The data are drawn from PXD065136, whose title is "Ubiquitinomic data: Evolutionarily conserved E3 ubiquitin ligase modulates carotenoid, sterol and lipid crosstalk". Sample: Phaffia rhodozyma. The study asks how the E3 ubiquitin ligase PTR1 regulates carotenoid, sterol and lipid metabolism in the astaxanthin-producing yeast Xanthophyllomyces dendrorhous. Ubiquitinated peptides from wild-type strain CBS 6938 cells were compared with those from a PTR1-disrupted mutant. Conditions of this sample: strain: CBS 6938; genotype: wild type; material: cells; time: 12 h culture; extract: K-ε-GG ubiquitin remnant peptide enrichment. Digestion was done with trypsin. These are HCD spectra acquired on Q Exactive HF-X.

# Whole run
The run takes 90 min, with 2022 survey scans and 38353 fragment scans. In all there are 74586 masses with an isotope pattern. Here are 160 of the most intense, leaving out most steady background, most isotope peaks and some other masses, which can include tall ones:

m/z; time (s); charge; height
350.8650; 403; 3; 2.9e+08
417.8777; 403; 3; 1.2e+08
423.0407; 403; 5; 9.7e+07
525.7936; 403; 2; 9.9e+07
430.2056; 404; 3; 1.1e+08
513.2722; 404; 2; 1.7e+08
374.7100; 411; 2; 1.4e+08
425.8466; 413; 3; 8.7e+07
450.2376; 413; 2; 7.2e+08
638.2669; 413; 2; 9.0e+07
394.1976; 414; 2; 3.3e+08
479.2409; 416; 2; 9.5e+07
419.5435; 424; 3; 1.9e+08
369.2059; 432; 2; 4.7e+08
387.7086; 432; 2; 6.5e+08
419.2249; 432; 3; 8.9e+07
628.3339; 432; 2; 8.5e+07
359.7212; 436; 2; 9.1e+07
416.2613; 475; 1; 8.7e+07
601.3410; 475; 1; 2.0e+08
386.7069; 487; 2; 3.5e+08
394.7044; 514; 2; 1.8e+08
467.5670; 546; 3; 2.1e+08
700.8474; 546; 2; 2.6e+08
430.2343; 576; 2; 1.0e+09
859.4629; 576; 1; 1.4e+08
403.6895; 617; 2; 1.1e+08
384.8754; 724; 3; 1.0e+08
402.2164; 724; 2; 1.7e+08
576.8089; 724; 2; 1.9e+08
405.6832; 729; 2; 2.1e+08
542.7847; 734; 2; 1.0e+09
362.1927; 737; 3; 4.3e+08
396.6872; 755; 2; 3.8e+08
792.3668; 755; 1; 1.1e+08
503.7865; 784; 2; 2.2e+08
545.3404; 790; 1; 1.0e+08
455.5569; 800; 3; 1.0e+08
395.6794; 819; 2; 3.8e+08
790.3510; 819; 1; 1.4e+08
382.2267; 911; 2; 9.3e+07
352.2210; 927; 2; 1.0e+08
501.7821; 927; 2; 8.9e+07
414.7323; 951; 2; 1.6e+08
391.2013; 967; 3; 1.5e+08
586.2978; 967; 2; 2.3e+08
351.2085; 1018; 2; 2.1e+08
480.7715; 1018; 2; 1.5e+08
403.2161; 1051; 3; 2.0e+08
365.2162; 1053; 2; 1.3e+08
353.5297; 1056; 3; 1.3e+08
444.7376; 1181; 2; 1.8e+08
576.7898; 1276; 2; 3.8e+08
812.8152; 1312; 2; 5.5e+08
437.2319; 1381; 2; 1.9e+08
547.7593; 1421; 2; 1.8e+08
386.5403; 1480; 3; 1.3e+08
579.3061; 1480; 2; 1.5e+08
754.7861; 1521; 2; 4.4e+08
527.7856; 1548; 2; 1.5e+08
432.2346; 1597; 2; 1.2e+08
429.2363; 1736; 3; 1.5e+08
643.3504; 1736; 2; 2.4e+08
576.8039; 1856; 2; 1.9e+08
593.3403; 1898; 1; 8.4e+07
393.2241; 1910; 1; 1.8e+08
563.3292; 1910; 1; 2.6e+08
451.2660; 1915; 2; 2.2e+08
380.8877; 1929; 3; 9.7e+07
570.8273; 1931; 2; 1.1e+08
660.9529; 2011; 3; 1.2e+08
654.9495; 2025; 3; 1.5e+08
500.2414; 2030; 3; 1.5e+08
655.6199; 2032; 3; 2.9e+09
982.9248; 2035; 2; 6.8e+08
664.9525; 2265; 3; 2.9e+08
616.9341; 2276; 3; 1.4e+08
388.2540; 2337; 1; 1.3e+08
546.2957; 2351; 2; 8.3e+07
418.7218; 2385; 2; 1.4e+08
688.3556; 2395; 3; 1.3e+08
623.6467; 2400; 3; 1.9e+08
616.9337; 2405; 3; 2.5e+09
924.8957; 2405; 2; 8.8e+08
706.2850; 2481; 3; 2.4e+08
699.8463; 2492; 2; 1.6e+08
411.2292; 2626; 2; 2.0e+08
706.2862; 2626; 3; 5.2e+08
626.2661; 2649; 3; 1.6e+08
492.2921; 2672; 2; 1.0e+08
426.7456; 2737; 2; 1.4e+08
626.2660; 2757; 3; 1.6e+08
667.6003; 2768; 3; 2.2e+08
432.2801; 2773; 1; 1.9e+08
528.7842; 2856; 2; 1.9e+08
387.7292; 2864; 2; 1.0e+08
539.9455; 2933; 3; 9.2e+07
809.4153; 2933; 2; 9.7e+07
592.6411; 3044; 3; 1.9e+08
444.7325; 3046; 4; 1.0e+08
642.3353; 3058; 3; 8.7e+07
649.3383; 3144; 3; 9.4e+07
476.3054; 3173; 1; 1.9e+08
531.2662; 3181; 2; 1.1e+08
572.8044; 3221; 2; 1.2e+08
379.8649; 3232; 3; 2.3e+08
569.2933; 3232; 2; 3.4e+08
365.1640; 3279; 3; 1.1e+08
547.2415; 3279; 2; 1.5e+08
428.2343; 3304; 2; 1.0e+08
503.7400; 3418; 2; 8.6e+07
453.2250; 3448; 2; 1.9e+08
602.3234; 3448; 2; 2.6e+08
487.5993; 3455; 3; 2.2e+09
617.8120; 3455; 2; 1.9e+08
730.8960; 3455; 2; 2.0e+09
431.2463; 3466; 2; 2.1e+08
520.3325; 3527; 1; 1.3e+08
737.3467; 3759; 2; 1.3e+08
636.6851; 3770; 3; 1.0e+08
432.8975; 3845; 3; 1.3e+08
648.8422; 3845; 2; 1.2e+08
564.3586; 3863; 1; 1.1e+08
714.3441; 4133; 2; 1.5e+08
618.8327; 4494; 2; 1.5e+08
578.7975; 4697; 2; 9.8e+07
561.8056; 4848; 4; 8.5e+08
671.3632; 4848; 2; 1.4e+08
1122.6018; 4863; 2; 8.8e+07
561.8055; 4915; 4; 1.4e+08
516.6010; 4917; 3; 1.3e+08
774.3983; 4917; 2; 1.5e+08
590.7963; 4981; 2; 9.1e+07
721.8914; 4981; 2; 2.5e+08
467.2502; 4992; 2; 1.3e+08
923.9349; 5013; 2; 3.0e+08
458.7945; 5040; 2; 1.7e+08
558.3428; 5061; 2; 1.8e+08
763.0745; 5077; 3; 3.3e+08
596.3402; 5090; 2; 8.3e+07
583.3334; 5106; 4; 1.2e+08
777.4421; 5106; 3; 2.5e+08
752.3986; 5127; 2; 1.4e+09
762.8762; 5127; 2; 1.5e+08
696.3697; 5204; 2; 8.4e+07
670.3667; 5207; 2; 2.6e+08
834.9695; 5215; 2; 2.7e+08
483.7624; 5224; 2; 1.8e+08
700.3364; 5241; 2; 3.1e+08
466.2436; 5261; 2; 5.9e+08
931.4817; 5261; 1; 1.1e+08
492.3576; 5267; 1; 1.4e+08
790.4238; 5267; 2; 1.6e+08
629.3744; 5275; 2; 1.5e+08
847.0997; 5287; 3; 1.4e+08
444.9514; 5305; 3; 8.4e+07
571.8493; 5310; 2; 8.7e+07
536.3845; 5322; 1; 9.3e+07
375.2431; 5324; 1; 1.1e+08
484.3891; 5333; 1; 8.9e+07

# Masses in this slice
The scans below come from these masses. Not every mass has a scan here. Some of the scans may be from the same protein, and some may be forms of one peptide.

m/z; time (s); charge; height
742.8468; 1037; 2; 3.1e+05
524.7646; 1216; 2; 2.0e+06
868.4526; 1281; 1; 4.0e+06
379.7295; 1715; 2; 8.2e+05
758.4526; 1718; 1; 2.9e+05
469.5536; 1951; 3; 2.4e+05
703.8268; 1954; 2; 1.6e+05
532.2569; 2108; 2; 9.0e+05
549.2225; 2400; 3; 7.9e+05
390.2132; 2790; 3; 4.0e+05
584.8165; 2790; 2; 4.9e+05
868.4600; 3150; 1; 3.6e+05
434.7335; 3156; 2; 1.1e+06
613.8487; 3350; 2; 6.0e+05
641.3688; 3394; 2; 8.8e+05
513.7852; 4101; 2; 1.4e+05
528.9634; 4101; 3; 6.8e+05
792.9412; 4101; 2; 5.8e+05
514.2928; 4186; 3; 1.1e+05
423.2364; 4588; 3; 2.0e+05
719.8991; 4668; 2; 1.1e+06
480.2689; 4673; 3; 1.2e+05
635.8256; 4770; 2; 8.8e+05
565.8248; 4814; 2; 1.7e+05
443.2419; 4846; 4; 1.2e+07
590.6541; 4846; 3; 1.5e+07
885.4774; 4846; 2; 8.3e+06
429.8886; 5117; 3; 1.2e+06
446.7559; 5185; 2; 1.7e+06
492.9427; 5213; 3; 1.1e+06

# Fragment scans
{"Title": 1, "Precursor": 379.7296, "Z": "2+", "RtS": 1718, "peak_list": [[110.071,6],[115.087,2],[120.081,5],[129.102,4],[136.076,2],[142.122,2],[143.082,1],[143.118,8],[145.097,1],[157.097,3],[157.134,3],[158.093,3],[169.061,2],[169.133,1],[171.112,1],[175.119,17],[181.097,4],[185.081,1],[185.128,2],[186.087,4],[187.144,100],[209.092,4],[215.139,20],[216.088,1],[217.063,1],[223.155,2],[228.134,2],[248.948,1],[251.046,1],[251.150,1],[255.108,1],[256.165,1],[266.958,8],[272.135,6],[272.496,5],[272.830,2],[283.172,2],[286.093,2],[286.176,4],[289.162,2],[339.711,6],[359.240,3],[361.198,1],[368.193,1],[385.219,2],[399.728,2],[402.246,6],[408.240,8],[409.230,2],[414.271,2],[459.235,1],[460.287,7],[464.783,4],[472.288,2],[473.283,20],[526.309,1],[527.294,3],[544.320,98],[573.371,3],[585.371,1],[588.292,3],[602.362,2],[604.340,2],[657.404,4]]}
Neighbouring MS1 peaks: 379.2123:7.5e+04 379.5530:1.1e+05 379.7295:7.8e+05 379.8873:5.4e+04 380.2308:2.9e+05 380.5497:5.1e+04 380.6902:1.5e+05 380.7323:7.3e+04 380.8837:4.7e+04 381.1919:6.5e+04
Fragment annotation:
115.087: int(AA-CO)
143.082: int(AA)
157.134: int(LA-CO)
158.093: y1-NH3
175.119: y1
185.128: int(LA)
187.144: a2
215.139: b2
228.134: int(LN)
256.165: int(LAA)
272.135: y2-NH3
286.176: b3
289.162: y2
385.219: y3-NH3
402.246: y3
473.283: y4
527.294: y5-NH3
544.320: y5
657.404: y6
Top hit: TLAALNR (99%)

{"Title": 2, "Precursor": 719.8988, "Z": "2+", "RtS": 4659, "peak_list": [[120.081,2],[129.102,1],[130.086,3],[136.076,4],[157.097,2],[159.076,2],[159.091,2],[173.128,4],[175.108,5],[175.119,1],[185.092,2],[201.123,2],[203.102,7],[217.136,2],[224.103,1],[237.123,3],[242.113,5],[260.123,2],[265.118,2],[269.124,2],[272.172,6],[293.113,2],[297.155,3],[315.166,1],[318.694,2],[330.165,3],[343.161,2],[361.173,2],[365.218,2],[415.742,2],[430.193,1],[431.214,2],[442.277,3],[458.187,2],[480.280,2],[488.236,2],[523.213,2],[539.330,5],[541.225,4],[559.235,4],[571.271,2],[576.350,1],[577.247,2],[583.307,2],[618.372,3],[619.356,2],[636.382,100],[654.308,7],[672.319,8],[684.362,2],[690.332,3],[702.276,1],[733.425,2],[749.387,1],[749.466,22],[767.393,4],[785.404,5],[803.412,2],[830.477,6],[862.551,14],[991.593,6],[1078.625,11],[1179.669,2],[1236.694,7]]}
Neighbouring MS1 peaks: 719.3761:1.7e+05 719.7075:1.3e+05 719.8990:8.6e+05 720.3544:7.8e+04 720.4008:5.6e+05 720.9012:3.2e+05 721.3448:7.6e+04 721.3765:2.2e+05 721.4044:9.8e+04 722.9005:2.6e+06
Fragment annotation:
159.076: int(TG)
175.108: a2
175.119: y1
185.092: b2-H2O
203.102: b2
242.113: b3-H2O
260.123: b3
272.172: y2
330.165: int(SEL)
343.161: b4-H2O
361.173: b4
365.218: int(LPPG)
430.193: b5-H2O
431.214: int(TSEL)
442.277: y4
539.330: y5
559.235: b6-H2O
577.247: b6
619.356: y6-NH3
636.382: y6
672.319: b7-H2O
690.332: b7
749.466: y7
785.404: b8-H2O
803.412: b8
862.551: y8
991.593: y9
1078.625: y10
1179.669: y11
1236.694: y12
Top hit: TTGTSELLPPGIPR (99%)

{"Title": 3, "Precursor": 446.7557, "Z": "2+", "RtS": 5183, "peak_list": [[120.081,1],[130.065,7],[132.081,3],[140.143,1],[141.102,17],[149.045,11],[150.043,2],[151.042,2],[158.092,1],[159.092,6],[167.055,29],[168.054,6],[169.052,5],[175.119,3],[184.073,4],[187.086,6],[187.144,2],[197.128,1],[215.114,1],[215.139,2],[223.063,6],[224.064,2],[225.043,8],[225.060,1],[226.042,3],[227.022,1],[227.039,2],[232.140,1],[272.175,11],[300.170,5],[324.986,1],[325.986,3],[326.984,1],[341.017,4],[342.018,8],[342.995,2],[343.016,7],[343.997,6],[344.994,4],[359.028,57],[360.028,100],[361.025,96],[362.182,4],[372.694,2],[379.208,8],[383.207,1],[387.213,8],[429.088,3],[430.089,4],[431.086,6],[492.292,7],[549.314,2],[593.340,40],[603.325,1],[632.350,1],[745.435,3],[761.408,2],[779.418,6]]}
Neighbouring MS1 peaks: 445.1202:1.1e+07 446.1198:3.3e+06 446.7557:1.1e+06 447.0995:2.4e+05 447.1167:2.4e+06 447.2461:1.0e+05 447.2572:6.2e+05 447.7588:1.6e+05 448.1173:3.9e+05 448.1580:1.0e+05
Fragment annotation:
120.081: imm. F
158.092: y1-NH3
159.092: imm. W
175.119: y1
215.114: y2-NH3
232.140: y2
272.175: a2
300.170: b2
362.182: y3-NH3
379.208: y3
383.207: b3-H2O
492.292: y4
593.340: y5
761.408: y6-H2O
779.418: y6
Top hit: LWTIFGR (99%)

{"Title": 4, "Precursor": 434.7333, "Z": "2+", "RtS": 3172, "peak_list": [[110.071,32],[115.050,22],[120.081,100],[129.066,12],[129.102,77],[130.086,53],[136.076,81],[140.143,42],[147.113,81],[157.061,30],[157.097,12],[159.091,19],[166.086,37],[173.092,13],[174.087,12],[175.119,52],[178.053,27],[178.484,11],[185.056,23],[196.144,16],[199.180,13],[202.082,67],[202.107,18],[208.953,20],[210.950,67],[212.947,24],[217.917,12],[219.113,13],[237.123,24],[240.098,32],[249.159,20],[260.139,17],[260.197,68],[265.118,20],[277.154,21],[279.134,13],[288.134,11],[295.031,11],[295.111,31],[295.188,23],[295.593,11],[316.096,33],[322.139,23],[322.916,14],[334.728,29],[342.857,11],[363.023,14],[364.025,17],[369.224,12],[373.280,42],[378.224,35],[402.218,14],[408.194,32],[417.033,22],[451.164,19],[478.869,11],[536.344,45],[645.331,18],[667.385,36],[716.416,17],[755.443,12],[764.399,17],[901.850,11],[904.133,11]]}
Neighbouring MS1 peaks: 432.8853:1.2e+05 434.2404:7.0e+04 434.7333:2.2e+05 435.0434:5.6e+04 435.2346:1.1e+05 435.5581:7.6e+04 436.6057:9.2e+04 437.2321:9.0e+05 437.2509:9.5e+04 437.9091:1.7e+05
Fragment annotation:
129.102: y1-H2O
130.086: y1-NH3
136.076: imm. Y
147.113: y1
174.087: a2
185.056: b2-NH3
202.082: b2
260.197: y2
316.096: b3-NH3
373.280: y3
408.194: int(MYL)
536.344: y4
667.385: y5
764.399: y6-NH3
Top hit: SNMYLLK (99%)

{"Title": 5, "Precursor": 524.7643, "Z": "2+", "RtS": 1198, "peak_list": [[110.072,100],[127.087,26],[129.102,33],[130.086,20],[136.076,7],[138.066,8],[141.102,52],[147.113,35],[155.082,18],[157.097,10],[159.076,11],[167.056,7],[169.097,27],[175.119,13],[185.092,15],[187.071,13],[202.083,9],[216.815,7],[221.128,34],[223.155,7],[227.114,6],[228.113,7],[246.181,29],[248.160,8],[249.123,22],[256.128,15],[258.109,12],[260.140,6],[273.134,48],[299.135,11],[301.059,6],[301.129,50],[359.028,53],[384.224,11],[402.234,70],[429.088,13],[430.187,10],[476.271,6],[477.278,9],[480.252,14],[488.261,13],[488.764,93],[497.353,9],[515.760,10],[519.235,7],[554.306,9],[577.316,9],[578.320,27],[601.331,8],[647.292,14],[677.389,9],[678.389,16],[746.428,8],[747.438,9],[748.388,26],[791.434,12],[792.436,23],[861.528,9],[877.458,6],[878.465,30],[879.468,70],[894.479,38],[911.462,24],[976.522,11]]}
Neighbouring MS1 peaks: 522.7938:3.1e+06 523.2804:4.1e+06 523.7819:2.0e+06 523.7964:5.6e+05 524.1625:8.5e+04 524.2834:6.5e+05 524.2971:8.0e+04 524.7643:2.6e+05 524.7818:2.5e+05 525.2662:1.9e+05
Fragment annotation:
110.072: imm. H
129.102: y1-H2O
130.086: y1-NH3
136.076: imm. Y
147.113: y1
248.160: y2
256.128: int(PGT)
273.134: a2
301.129: b2
384.224: y4-H2O
402.234: y4
430.187: b3-H2O
515.760: p-H2O++
519.235: b4
601.331: y6
647.292: b5
911.462: y8
Top hit: HYFAQPGTK (99%)

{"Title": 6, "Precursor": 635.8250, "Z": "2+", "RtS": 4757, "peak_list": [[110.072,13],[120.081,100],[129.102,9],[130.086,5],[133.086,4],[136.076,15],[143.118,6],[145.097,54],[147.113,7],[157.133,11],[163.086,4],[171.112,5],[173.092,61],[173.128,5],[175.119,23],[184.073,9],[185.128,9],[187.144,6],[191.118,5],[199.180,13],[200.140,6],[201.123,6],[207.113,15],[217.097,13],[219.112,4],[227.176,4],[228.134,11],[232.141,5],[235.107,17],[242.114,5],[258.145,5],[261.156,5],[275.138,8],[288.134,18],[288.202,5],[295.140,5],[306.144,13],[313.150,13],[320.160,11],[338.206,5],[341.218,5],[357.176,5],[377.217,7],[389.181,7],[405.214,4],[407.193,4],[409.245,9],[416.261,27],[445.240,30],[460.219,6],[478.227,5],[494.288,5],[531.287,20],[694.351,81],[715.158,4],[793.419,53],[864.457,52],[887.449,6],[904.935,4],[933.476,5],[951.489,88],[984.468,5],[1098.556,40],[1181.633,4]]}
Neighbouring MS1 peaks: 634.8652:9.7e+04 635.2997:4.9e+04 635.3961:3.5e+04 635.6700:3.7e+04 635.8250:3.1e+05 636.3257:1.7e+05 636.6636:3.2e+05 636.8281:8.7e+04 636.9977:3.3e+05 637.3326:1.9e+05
Fragment annotation:
120.081: imm. F
136.076: imm. Y
143.118: int(AV-CO)
145.097: a2
171.112: int(AV)
173.092: b2
175.119: y1
191.118: int(AF-CO)
207.113: int(FS-CO)
217.097: int(FS-H2O)
219.112: int(AF)
235.107: int(FS)
258.145: int(SAV)
288.134: int(AFS-H2O)
288.202: y2
306.144: int(AFS)
320.160: b3
357.176: int(DQI)
389.181: b4-H2O
405.214: int(FSAV)
407.193: b4
416.261: y3
460.219: b5-H2O
478.227: b5
531.287: y4
694.351: y5
793.419: y6
864.457: y7
933.476: y8-H2O
951.489: y8
1098.556: y9
Top hit: TAFSAVYDQIR (99%)

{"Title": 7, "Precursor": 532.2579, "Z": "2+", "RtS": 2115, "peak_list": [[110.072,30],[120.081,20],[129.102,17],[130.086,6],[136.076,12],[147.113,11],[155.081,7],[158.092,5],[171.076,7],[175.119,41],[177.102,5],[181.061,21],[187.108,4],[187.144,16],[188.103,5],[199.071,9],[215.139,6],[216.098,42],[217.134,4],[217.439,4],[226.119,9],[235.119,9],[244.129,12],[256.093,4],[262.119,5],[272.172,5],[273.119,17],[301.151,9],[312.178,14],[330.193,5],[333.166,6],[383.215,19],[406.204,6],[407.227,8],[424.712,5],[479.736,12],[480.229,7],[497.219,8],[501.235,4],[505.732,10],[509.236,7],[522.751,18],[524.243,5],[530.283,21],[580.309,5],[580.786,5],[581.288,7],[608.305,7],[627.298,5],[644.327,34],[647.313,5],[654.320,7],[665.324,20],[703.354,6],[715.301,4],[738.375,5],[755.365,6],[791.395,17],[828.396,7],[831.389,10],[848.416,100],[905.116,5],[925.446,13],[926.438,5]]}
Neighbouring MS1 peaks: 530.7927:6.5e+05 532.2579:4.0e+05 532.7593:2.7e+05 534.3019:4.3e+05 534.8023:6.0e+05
Fragment annotation:
110.072: imm. H
120.081: imm. F
158.092: y1-NH3
175.119: y1
188.103: a2
199.071: b2-NH3
216.098: b2
256.093: b3-NH3
262.119: int(FN)
273.119: b3
312.178: y2
383.215: y3
424.712: y7++
480.229: y8-NH3++
530.283: y4
627.298: y5-NH3
644.327: y5
791.395: y6
831.389: y7-NH3
848.416: y7
Top hit: SQGFNFAHR (99%)

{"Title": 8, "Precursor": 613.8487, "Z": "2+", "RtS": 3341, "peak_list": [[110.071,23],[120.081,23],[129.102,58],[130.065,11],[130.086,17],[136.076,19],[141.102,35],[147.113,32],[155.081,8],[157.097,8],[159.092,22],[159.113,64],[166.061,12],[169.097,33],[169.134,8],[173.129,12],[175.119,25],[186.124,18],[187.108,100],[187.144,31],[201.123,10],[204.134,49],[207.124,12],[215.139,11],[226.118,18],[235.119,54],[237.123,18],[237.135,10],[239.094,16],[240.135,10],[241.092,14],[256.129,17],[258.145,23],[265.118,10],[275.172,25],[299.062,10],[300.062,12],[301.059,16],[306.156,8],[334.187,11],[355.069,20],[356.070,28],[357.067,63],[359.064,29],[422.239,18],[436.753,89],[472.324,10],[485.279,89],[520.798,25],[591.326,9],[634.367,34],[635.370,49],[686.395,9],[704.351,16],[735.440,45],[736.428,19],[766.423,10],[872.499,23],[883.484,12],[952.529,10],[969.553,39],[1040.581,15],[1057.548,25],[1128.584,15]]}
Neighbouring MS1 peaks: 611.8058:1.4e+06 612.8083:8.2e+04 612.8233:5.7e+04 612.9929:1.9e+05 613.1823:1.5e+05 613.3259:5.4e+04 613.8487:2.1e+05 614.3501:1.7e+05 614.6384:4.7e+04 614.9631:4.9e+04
Fragment annotation:
110.071: imm. H
120.081: imm. F
129.102: y1-H2O
130.086: y1-NH3
147.113: y1
159.113: a2
169.097: b2-H2O
173.129: int(VT-CO)
186.124: y2-H2O
187.108: b2
187.144: int(TI-CO)
201.123: int(VT)
204.134: y2
207.124: int(PH-CO)
215.139: int(TI)
235.119: int(PH)
237.135: int(HV)
240.135: b3-H2O
258.145: b3
275.172: y3
306.156: int(APH)
334.187: int(PHV)
422.239: y4
436.753: y8++
485.279: y9++
520.798: y10++
591.326: b6
735.440: y7
872.499: y8
952.529: b9
969.553: y9
1040.581: y10
Top hit: SVAPHVTIFAGK (99%)

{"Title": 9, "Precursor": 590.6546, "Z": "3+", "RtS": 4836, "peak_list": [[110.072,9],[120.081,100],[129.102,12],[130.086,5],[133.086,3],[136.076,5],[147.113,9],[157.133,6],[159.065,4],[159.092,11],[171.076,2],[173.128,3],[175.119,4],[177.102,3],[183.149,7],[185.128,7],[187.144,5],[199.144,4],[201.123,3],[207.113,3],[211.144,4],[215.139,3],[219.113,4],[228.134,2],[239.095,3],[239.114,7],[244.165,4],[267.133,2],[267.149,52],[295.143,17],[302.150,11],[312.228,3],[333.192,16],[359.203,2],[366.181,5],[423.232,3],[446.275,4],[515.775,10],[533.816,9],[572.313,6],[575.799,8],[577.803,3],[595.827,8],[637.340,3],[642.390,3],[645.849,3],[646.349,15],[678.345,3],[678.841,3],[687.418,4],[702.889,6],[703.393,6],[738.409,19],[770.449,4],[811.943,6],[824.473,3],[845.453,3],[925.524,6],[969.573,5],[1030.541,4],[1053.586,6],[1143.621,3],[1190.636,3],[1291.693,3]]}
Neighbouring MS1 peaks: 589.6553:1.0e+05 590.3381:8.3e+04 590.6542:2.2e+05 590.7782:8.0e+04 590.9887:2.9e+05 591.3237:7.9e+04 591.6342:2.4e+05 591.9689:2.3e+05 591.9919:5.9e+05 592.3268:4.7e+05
Fragment annotation:
110.072: imm. H
120.081: imm. F
129.102: y1-H2O
130.086: y1-NH3
147.113: y1
157.133: int(AI-CO)
159.092: imm. W
185.128: int(AI)
187.144: int(IT-CO)
215.139: int(IT)
219.113: int(FA)
239.114: int(TH)
267.149: a2
295.143: b2
333.192: y2
366.181: b3
423.232: int(AITH)
446.275: y3
595.827: y9++
637.340: y10-H2O++
646.349: y10++
687.418: y5
702.889: y11++
703.393: y11++ isotope
738.409: y12++
811.943: y13++
824.473: y6
925.524: y7
1053.586: y8
1190.636: y9
1291.693: y10
Top hit: FFAITHQTHLQIWK (99%)
Further peaks fit a co-eluting peptide: VVLVQLAVPSR [z=2] - y1 175.119, b2 199.144, b3 312.228, y3 359.203, y6 642.390, y7 770.449

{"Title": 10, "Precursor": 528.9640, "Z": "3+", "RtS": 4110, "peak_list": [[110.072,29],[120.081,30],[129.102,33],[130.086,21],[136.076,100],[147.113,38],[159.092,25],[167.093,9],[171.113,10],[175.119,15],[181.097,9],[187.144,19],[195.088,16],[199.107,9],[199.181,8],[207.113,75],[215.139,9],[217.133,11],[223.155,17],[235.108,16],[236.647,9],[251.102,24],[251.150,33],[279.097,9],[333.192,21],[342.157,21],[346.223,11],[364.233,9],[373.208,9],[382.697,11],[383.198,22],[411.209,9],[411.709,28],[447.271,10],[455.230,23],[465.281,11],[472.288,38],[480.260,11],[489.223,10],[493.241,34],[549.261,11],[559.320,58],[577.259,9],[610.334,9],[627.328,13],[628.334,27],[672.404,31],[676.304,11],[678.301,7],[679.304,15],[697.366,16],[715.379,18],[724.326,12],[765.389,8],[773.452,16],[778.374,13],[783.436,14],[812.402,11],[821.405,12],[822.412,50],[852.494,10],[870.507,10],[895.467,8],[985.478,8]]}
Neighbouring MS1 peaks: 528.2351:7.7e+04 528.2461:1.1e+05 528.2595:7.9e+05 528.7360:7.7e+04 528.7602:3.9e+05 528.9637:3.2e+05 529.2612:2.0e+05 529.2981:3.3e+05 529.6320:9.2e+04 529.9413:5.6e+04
Fragment annotation:
110.072: imm. H
136.076: imm. Y
175.119: y1
223.155: a2
236.647: y4++
251.150: b2
346.223: b3-H2O
364.233: b3
447.271: b4-H2O
465.281: b4
472.288: y4
559.320: y5
610.334: b5-H2O
672.404: y6
697.366: b6-H2O
715.379: b6
773.452: y7
852.494: y8-H2O
870.507: y8
895.467: b8-H2O
Top hit: HLITYSPTISPSLR (99%)

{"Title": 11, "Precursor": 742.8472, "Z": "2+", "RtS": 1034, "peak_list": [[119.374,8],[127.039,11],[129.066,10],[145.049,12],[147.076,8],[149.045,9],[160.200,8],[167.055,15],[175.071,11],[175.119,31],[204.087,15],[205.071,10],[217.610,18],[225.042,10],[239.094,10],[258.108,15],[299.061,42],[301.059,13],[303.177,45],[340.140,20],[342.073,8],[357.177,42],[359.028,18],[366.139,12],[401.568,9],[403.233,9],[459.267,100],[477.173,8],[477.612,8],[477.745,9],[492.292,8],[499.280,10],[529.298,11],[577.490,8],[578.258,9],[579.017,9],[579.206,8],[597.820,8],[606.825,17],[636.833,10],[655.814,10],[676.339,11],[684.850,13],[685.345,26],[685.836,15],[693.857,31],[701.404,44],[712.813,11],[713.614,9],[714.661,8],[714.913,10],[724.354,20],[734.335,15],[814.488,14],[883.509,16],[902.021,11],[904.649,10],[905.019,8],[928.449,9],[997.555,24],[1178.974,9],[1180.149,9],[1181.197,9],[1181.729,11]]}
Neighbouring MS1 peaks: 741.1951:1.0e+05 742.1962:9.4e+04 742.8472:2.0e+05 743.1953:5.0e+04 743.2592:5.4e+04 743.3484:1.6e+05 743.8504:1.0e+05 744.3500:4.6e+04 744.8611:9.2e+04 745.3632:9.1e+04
Fragment annotation: no assignments
Top hit: unidentified

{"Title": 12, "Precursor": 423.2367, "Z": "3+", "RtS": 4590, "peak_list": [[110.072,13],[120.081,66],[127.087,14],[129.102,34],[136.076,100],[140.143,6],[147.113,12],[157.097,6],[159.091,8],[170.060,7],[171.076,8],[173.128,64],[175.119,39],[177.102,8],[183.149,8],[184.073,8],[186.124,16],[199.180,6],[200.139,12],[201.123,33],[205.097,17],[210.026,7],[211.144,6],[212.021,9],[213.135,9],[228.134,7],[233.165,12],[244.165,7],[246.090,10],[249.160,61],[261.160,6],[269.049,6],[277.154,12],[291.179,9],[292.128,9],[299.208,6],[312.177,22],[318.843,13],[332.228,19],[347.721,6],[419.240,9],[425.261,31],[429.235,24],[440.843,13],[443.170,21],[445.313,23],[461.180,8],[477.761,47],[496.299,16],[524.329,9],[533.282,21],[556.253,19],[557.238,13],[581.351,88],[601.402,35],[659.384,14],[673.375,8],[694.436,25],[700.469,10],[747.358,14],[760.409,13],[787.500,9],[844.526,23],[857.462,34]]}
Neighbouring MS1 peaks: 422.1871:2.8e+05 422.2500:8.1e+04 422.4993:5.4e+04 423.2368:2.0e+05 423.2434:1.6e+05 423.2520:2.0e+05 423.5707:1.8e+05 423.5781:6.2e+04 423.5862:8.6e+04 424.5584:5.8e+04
Fragment annotation:
110.072: imm. H
175.119: y1
213.135: y3++
291.179: y5++
312.177: y2
347.721: y6++
425.261: y3
443.170: b4-H2O
461.180: b4
524.329: y4
556.253: b5-H2O
557.238: b5-NH3
581.351: y5
694.436: y6
Top hit: QSMNILGVIHR (99%)

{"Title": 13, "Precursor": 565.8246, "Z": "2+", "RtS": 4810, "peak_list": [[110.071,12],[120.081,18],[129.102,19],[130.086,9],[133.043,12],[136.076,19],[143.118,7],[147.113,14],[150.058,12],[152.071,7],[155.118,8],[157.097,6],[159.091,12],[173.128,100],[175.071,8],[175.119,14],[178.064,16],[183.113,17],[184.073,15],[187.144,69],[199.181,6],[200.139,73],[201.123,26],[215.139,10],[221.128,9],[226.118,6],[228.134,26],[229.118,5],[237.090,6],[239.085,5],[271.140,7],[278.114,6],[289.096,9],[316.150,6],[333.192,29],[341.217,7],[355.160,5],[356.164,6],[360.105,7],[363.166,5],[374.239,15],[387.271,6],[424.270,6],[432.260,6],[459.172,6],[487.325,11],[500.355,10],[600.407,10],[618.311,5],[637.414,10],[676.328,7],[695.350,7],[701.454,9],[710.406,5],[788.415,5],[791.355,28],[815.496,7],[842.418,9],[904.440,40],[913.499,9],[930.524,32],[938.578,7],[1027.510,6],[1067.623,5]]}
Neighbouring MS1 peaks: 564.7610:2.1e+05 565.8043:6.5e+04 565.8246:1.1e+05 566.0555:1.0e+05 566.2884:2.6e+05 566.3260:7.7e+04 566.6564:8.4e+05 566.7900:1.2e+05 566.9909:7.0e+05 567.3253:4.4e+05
Fragment annotation:
129.102: y1-H2O
130.086: y1-NH3
147.113: y1
173.128: a2
183.113: b2-H2O
201.123: b2
316.150: b3
374.239: y3
487.325: y4
600.407: y5
701.454: y6
815.496: y7
913.499: y8-NH3
930.524: y8
Top hit: SLDNTLLNLK (99%)
Further peaks fit a co-eluting peptide: NLIDEDVWK [z=2] - b2 228.134, y2 333.192, b3 341.217, y3 432.260, y5 676.328, y6 791.355, y7 904.440

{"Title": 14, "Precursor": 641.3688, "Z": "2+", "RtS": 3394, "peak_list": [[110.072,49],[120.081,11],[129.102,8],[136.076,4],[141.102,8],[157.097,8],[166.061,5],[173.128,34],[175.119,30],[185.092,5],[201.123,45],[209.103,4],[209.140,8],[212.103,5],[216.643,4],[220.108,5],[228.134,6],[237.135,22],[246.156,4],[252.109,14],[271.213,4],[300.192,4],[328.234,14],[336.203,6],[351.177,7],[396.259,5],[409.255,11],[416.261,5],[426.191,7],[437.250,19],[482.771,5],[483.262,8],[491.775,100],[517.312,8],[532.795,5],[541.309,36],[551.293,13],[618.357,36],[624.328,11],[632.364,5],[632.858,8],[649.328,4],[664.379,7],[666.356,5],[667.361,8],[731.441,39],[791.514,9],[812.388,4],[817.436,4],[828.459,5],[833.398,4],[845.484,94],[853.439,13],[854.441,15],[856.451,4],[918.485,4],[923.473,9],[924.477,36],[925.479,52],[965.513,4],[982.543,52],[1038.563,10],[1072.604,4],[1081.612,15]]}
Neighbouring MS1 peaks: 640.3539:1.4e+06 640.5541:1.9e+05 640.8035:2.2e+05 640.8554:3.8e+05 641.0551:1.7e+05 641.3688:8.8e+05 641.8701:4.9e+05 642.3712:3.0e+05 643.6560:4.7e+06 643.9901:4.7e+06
Fragment annotation:
110.072: imm. H
173.128: a2
175.119: y1
201.123: b2
209.140: int(VH-CO)
228.134: int(NL)
237.135: int(VH)
246.156: y2
252.109: int(HN)
300.192: b3
351.177: int(VHN)
409.255: a4
416.261: y4
437.250: b4
482.771: y9-H2O++
483.262: y9-NH3++
491.775: y9++
517.312: y5
532.795: y10-NH3++
541.309: y10++
551.293: b5
618.357: y6
632.364: p-H2O++
632.858: p-NH3++
664.379: b6
731.441: y7
828.459: y8-NH3
845.484: y8
965.513: y9-NH3
982.543: y9
1081.612: y10
Top hit: SIVHNLTTGLAR (99%)

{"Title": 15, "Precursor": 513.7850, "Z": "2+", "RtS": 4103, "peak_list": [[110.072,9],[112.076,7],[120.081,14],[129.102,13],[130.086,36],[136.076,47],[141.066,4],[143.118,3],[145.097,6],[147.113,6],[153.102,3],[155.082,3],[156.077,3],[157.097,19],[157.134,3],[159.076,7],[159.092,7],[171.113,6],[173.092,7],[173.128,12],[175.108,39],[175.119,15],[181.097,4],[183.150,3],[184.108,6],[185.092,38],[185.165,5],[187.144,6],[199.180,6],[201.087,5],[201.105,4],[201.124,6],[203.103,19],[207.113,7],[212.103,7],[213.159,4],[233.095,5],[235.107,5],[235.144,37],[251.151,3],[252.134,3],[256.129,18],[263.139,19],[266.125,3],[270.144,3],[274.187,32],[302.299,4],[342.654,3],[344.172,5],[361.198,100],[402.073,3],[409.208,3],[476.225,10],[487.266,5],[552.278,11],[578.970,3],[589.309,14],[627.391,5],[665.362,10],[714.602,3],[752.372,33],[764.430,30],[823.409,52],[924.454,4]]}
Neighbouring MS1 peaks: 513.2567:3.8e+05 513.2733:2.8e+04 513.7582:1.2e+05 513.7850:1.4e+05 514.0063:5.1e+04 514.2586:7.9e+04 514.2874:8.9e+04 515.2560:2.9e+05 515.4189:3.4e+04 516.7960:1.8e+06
Fragment annotation:
136.076: imm. Y
175.119: y1
235.144: a2
263.139: b2
274.187: y2
552.278: y4
665.362: y5
764.430: y6
Top hit: YVVLYDVR (98%)
Further peaks fit a co-eluting peptide: TTAYLDWR [z=2] - b2 203.103, y2 361.198, y3 476.225, y4 589.309, y5 752.372, y6 823.409, y7 924.454

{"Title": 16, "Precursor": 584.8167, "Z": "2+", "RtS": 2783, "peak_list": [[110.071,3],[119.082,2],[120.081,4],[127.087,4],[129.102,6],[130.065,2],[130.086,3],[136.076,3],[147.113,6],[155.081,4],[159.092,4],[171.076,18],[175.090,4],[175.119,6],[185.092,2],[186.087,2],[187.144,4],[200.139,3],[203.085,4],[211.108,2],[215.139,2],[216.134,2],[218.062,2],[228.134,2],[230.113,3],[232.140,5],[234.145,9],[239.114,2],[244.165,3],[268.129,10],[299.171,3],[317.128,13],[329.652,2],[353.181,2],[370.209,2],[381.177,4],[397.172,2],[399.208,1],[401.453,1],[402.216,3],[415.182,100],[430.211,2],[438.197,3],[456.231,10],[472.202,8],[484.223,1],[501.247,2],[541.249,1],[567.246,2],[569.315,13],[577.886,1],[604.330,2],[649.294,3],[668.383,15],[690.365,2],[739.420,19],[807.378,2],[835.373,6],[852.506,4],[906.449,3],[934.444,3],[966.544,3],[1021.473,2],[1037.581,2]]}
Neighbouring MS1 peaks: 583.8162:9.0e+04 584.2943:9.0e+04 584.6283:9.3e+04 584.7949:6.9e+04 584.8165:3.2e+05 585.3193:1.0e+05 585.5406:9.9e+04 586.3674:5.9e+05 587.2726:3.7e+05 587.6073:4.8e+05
Fragment annotation:
110.071: imm. H
175.090: a2
175.119: y1
203.085: b2
299.171: int(ANL)
317.128: b3
370.209: int(ANLA)
399.208: y3
402.216: a4
430.211: b4
456.231: y4
484.223: b5-NH3
501.247: b5
569.315: y5
668.383: y6
739.420: y7
852.506: y8
966.544: y9
1037.581: y10
Top hit: MANLAVIGSHR (99%)

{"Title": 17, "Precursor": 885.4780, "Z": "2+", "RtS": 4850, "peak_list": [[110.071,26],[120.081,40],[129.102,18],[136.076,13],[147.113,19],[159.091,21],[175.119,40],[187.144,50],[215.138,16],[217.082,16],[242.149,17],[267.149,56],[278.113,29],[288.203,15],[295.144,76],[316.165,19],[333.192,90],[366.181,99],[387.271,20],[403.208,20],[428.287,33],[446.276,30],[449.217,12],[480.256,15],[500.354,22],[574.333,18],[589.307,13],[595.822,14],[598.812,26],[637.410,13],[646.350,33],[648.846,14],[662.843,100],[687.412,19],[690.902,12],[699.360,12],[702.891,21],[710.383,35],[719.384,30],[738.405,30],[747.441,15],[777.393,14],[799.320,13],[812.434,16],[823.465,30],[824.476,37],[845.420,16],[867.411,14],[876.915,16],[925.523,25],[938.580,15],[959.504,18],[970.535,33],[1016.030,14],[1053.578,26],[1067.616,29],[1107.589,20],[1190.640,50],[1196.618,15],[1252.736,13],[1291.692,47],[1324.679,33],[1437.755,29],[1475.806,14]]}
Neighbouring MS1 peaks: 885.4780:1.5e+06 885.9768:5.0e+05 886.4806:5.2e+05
Same neutral mass as scan 9, at another charge and at about the same time. Recurring here: that scan's y7, y8, y9, y9++, y10, y10++, y11++ and y12++.
Fragment annotation:
110.071: imm. H
120.081: imm. F
129.102: y1-H2O
147.113: y1
159.091: imm. W
187.144: int(IT-CO)
215.138: int(IT)
242.149: int(LQ)
267.149: a2
295.144: b2
316.165: y2-NH3
333.192: y2
366.181: b3
446.276: y3
480.256: int(ITHQ)
574.333: y4
595.822: y9++
598.812: b10++
646.350: y10++
662.843: b11++
687.412: y5
699.360: b6-H2O
702.891: y11++
710.383: b12-H2O++
719.384: b12++
738.405: y12++
812.434: b13++
824.476: y6
845.420: b7
925.523: y7
1053.578: y8
1190.640: y9
1196.618: b10
1291.692: y10
1324.679: b11
1437.755: b12
1475.806: y12
Top hit: FFAITHQTHLQIWK (99%)

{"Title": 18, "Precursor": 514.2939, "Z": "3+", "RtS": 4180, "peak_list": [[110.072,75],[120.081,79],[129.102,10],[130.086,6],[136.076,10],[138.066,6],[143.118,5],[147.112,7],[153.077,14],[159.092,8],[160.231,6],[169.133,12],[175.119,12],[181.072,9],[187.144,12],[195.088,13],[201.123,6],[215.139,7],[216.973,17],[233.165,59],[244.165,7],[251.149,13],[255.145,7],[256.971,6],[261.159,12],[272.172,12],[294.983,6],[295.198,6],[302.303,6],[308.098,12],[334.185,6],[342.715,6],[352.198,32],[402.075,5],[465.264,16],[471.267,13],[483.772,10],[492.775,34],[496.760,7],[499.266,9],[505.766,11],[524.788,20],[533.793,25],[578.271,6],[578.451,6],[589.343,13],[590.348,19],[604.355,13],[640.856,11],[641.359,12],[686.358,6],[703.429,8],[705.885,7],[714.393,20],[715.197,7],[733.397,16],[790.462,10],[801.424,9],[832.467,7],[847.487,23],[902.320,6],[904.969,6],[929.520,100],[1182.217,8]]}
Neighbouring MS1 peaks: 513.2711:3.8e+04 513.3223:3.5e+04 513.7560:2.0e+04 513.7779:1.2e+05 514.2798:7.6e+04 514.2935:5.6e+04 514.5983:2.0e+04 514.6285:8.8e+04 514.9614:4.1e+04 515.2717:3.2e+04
Fragment annotation:
110.072: imm. H
120.081: imm. F
129.102: y1-H2O
130.086: y1-NH3
147.112: y1
187.144: int(TL-CO)
215.139: int(TL)
233.165: a2
244.165: y2
251.149: int(LH)
261.159: b2
334.185: int(HPV)
352.198: int(TLH)
465.264: y8++
499.266: int(FTLH)
524.788: y9-H2O++
533.793: y9++
604.355: y5
640.856: y11++
641.359: y11++ isotope
686.358: int(PVEGFR)
705.885: y12-NH3++
714.393: y12++
733.397: y6
790.462: b7-H2O
832.467: y7
929.520: y8
Top hit: LFTLHPVEGFRPK (99%)

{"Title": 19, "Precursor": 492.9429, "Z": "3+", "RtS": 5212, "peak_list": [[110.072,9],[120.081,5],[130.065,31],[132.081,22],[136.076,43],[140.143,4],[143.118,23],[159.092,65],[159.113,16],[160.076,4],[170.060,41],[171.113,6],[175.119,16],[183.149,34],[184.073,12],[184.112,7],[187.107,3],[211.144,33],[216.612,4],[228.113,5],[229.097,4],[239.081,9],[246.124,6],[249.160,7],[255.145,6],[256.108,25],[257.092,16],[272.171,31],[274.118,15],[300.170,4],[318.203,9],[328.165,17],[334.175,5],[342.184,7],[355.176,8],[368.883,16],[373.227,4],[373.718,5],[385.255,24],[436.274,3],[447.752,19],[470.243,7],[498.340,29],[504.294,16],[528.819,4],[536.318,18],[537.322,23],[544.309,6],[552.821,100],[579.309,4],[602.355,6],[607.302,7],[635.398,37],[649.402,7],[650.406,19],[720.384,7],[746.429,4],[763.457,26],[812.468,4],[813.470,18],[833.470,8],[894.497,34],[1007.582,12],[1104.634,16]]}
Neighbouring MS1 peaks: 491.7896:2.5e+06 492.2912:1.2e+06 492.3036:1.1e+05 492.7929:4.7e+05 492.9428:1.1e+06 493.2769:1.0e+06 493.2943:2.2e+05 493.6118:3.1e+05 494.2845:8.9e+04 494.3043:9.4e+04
Fragment annotation:
110.072: imm. H
159.092: imm. W
159.113: int(SV-CO)
175.119: y1
183.149: int(PL-CO)
187.107: int(SV)
211.144: int(PL)
246.124: a2
255.145: y2-NH3
256.108: b2-H2O
272.171: y2
274.118: b2
318.203: y5++
342.184: int(PLM)
355.176: b3-H2O
368.883: y9+++
373.718: y6-NH3++
385.255: y3
447.752: y7++
470.243: b4
498.340: y4
504.294: y8++
544.309: y9-NH3++
552.821: y9++
602.355: y10++
607.302: int(PLMQH)
635.398: y5
720.384: int(PLMQHL)
746.429: y6-NH3
763.457: y6
894.497: y7
1007.582: y8
1104.634: y9
Top hit: WSVPLMQHLLPR (99%)
Further peaks fit a co-eluting peptide: GLYLTFLR [z=2] - b2 171.113, b3 334.175, y4 536.318, y5 649.402, y6 812.468

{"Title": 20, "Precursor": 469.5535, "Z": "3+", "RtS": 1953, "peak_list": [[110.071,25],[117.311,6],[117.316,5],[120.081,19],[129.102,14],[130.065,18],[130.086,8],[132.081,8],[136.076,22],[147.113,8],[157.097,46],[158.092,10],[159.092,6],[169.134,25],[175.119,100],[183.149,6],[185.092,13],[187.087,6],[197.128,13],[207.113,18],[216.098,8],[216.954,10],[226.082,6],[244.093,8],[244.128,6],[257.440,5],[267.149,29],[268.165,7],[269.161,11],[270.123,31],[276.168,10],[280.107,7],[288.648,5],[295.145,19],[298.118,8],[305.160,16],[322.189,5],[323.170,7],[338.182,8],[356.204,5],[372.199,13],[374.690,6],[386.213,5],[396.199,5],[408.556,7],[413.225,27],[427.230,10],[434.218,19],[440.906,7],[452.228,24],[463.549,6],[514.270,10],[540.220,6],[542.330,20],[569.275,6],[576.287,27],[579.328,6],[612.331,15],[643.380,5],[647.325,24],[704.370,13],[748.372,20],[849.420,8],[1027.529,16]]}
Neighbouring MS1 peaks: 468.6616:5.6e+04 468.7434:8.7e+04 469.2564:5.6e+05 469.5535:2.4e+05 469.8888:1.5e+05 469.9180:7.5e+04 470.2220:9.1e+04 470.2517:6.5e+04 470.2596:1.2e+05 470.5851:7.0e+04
Fragment annotation:
110.071: imm. H
136.076: imm. Y
158.092: y1-NH3
159.092: imm. W
175.119: y1
207.113: y3++
276.168: y2
288.648: y4++
298.118: b2-NH3
374.690: y6++
396.199: y3-NH3
413.225: y3
463.549: p-H2O+++
540.220: b4-H2O
576.287: y4
647.325: y5
748.372: y6
849.420: y7
Top hit: QWNETTAYHTR (99%)

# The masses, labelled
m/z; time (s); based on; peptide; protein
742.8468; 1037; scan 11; no label; -
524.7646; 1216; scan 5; HYFAQPGTK; WD40-repeat-containing subunit of the 18S rRNA processing complex (A0A0F7SH59)
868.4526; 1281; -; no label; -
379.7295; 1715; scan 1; TLAALNR; Ser thr protein phosphatase (A0A0F7SMR3)
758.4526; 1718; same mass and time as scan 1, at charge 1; TLAALNR; Ser thr protein phosphatase (A0A0F7SMR3)
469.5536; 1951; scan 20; QWNETTAYHTR; Alpha-1,4 glucan phosphorylase (A0A0F7ST63)
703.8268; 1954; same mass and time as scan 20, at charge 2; QWNETTAYHTR; Alpha-1,4 glucan phosphorylase (A0A0F7ST63)
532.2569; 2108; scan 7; SQGFNFAHR; Ser thr protein phosphatase (A0A0F7SMR3)
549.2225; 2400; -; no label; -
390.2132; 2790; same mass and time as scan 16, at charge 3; MANLAVIGSHR; Alpha-1,4 glucan phosphorylase (A0A0F7ST63)
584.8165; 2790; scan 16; MANLAVIGSHR; Alpha-1,4 glucan phosphorylase (A0A0F7ST63)
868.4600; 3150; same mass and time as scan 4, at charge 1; SNMYLLK; Alpha-1,4 glucan phosphorylase (A0A0F7ST63)
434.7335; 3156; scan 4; SNMYLLK; Alpha-1,4 glucan phosphorylase (A0A0F7ST63)
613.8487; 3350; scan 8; SVAPHVTIFAGK; Alpha-1,4 glucan phosphorylase (A0A0F7ST63)
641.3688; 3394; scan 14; SIVHNLTTGLAR; Alpha-1,4 glucan phosphorylase (A0A0F7ST63)
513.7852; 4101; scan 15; YVVLYDVR; WD40-repeat-containing subunit of the 18S rRNA processing complex (A0A0F7SH59)
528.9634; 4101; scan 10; HLITYSPTISPSLR; Ser thr protein phosphatase (A0A0F7SMR3)
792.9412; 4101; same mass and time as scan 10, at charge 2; HLITYSPTISPSLR; Ser thr protein phosphatase (A0A0F7SMR3)
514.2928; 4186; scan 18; LFTLHPVEGFRPK; WD40-repeat-containing subunit of the 18S rRNA processing complex (A0A0F7SH59)
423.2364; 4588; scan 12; QSMNILGVIHR; Alpha-1,4 glucan phosphorylase (A0A0F7ST63)
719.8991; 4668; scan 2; TTGTSELLPPGIPR; Alpha-1,4 glucan phosphorylase (A0A0F7ST63)
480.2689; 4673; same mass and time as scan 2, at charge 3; TTGTSELLPPGIPR; Alpha-1,4 glucan phosphorylase (A0A0F7ST63)
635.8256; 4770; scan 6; TAFSAVYDQIR; Ser thr protein phosphatase (A0A0F7SMR3)
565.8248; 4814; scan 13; SLDNTLLNLK; Alpha-1,4 glucan phosphorylase (A0A0F7ST63)
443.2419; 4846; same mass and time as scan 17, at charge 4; FFAITHQTHLQIWK; WD40-repeat-containing subunit of the 18S rRNA processing complex (A0A0F7SH59)
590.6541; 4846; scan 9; FFAITHQTHLQIWK; WD40-repeat-containing subunit of the 18S rRNA processing complex (A0A0F7SH59)
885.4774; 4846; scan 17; FFAITHQTHLQIWK; WD40-repeat-containing subunit of the 18S rRNA processing complex (A0A0F7SH59)
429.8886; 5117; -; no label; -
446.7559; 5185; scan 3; LWTIFGR; WD40-repeat-containing subunit of the 18S rRNA processing complex (A0A0F7SH59)
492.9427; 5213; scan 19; WSVPLMQHLLPR; Alpha-1,4 glucan phosphorylase (A0A0F7ST63)

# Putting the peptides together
- Scans 1, 6, 7 and 10: 4 peptides of Ser thr protein phosphatase (A0A0F7SMR3, Phaffia rhodozyma). These scans cover residues 76-89, 294-304, 322-328 and 375-383 of its 656 residues.
- Scans 2, 4, 8, 12, 13, 14, 16, 19 and 20: 9 peptides of Alpha-1,4 glucan phosphorylase (A0A0F7ST63, Phaffia rhodozyma). These scans cover residues 2-15, 85-96, 123-133, 151-160, 440-451, 494-504, 568-574, 631-641 and 655-666 of its 894 residues.
- Scans 3, 5, 9, 15, 17 and 18: 5 peptides of WD40-repeat-containing subunit of the 18S rRNA processing complex (A0A0F7SH59, Phaffia rhodozyma). These scans cover residues 110-123, 171-183, 265-273, 510-516 and 611-618 of its 884 residues.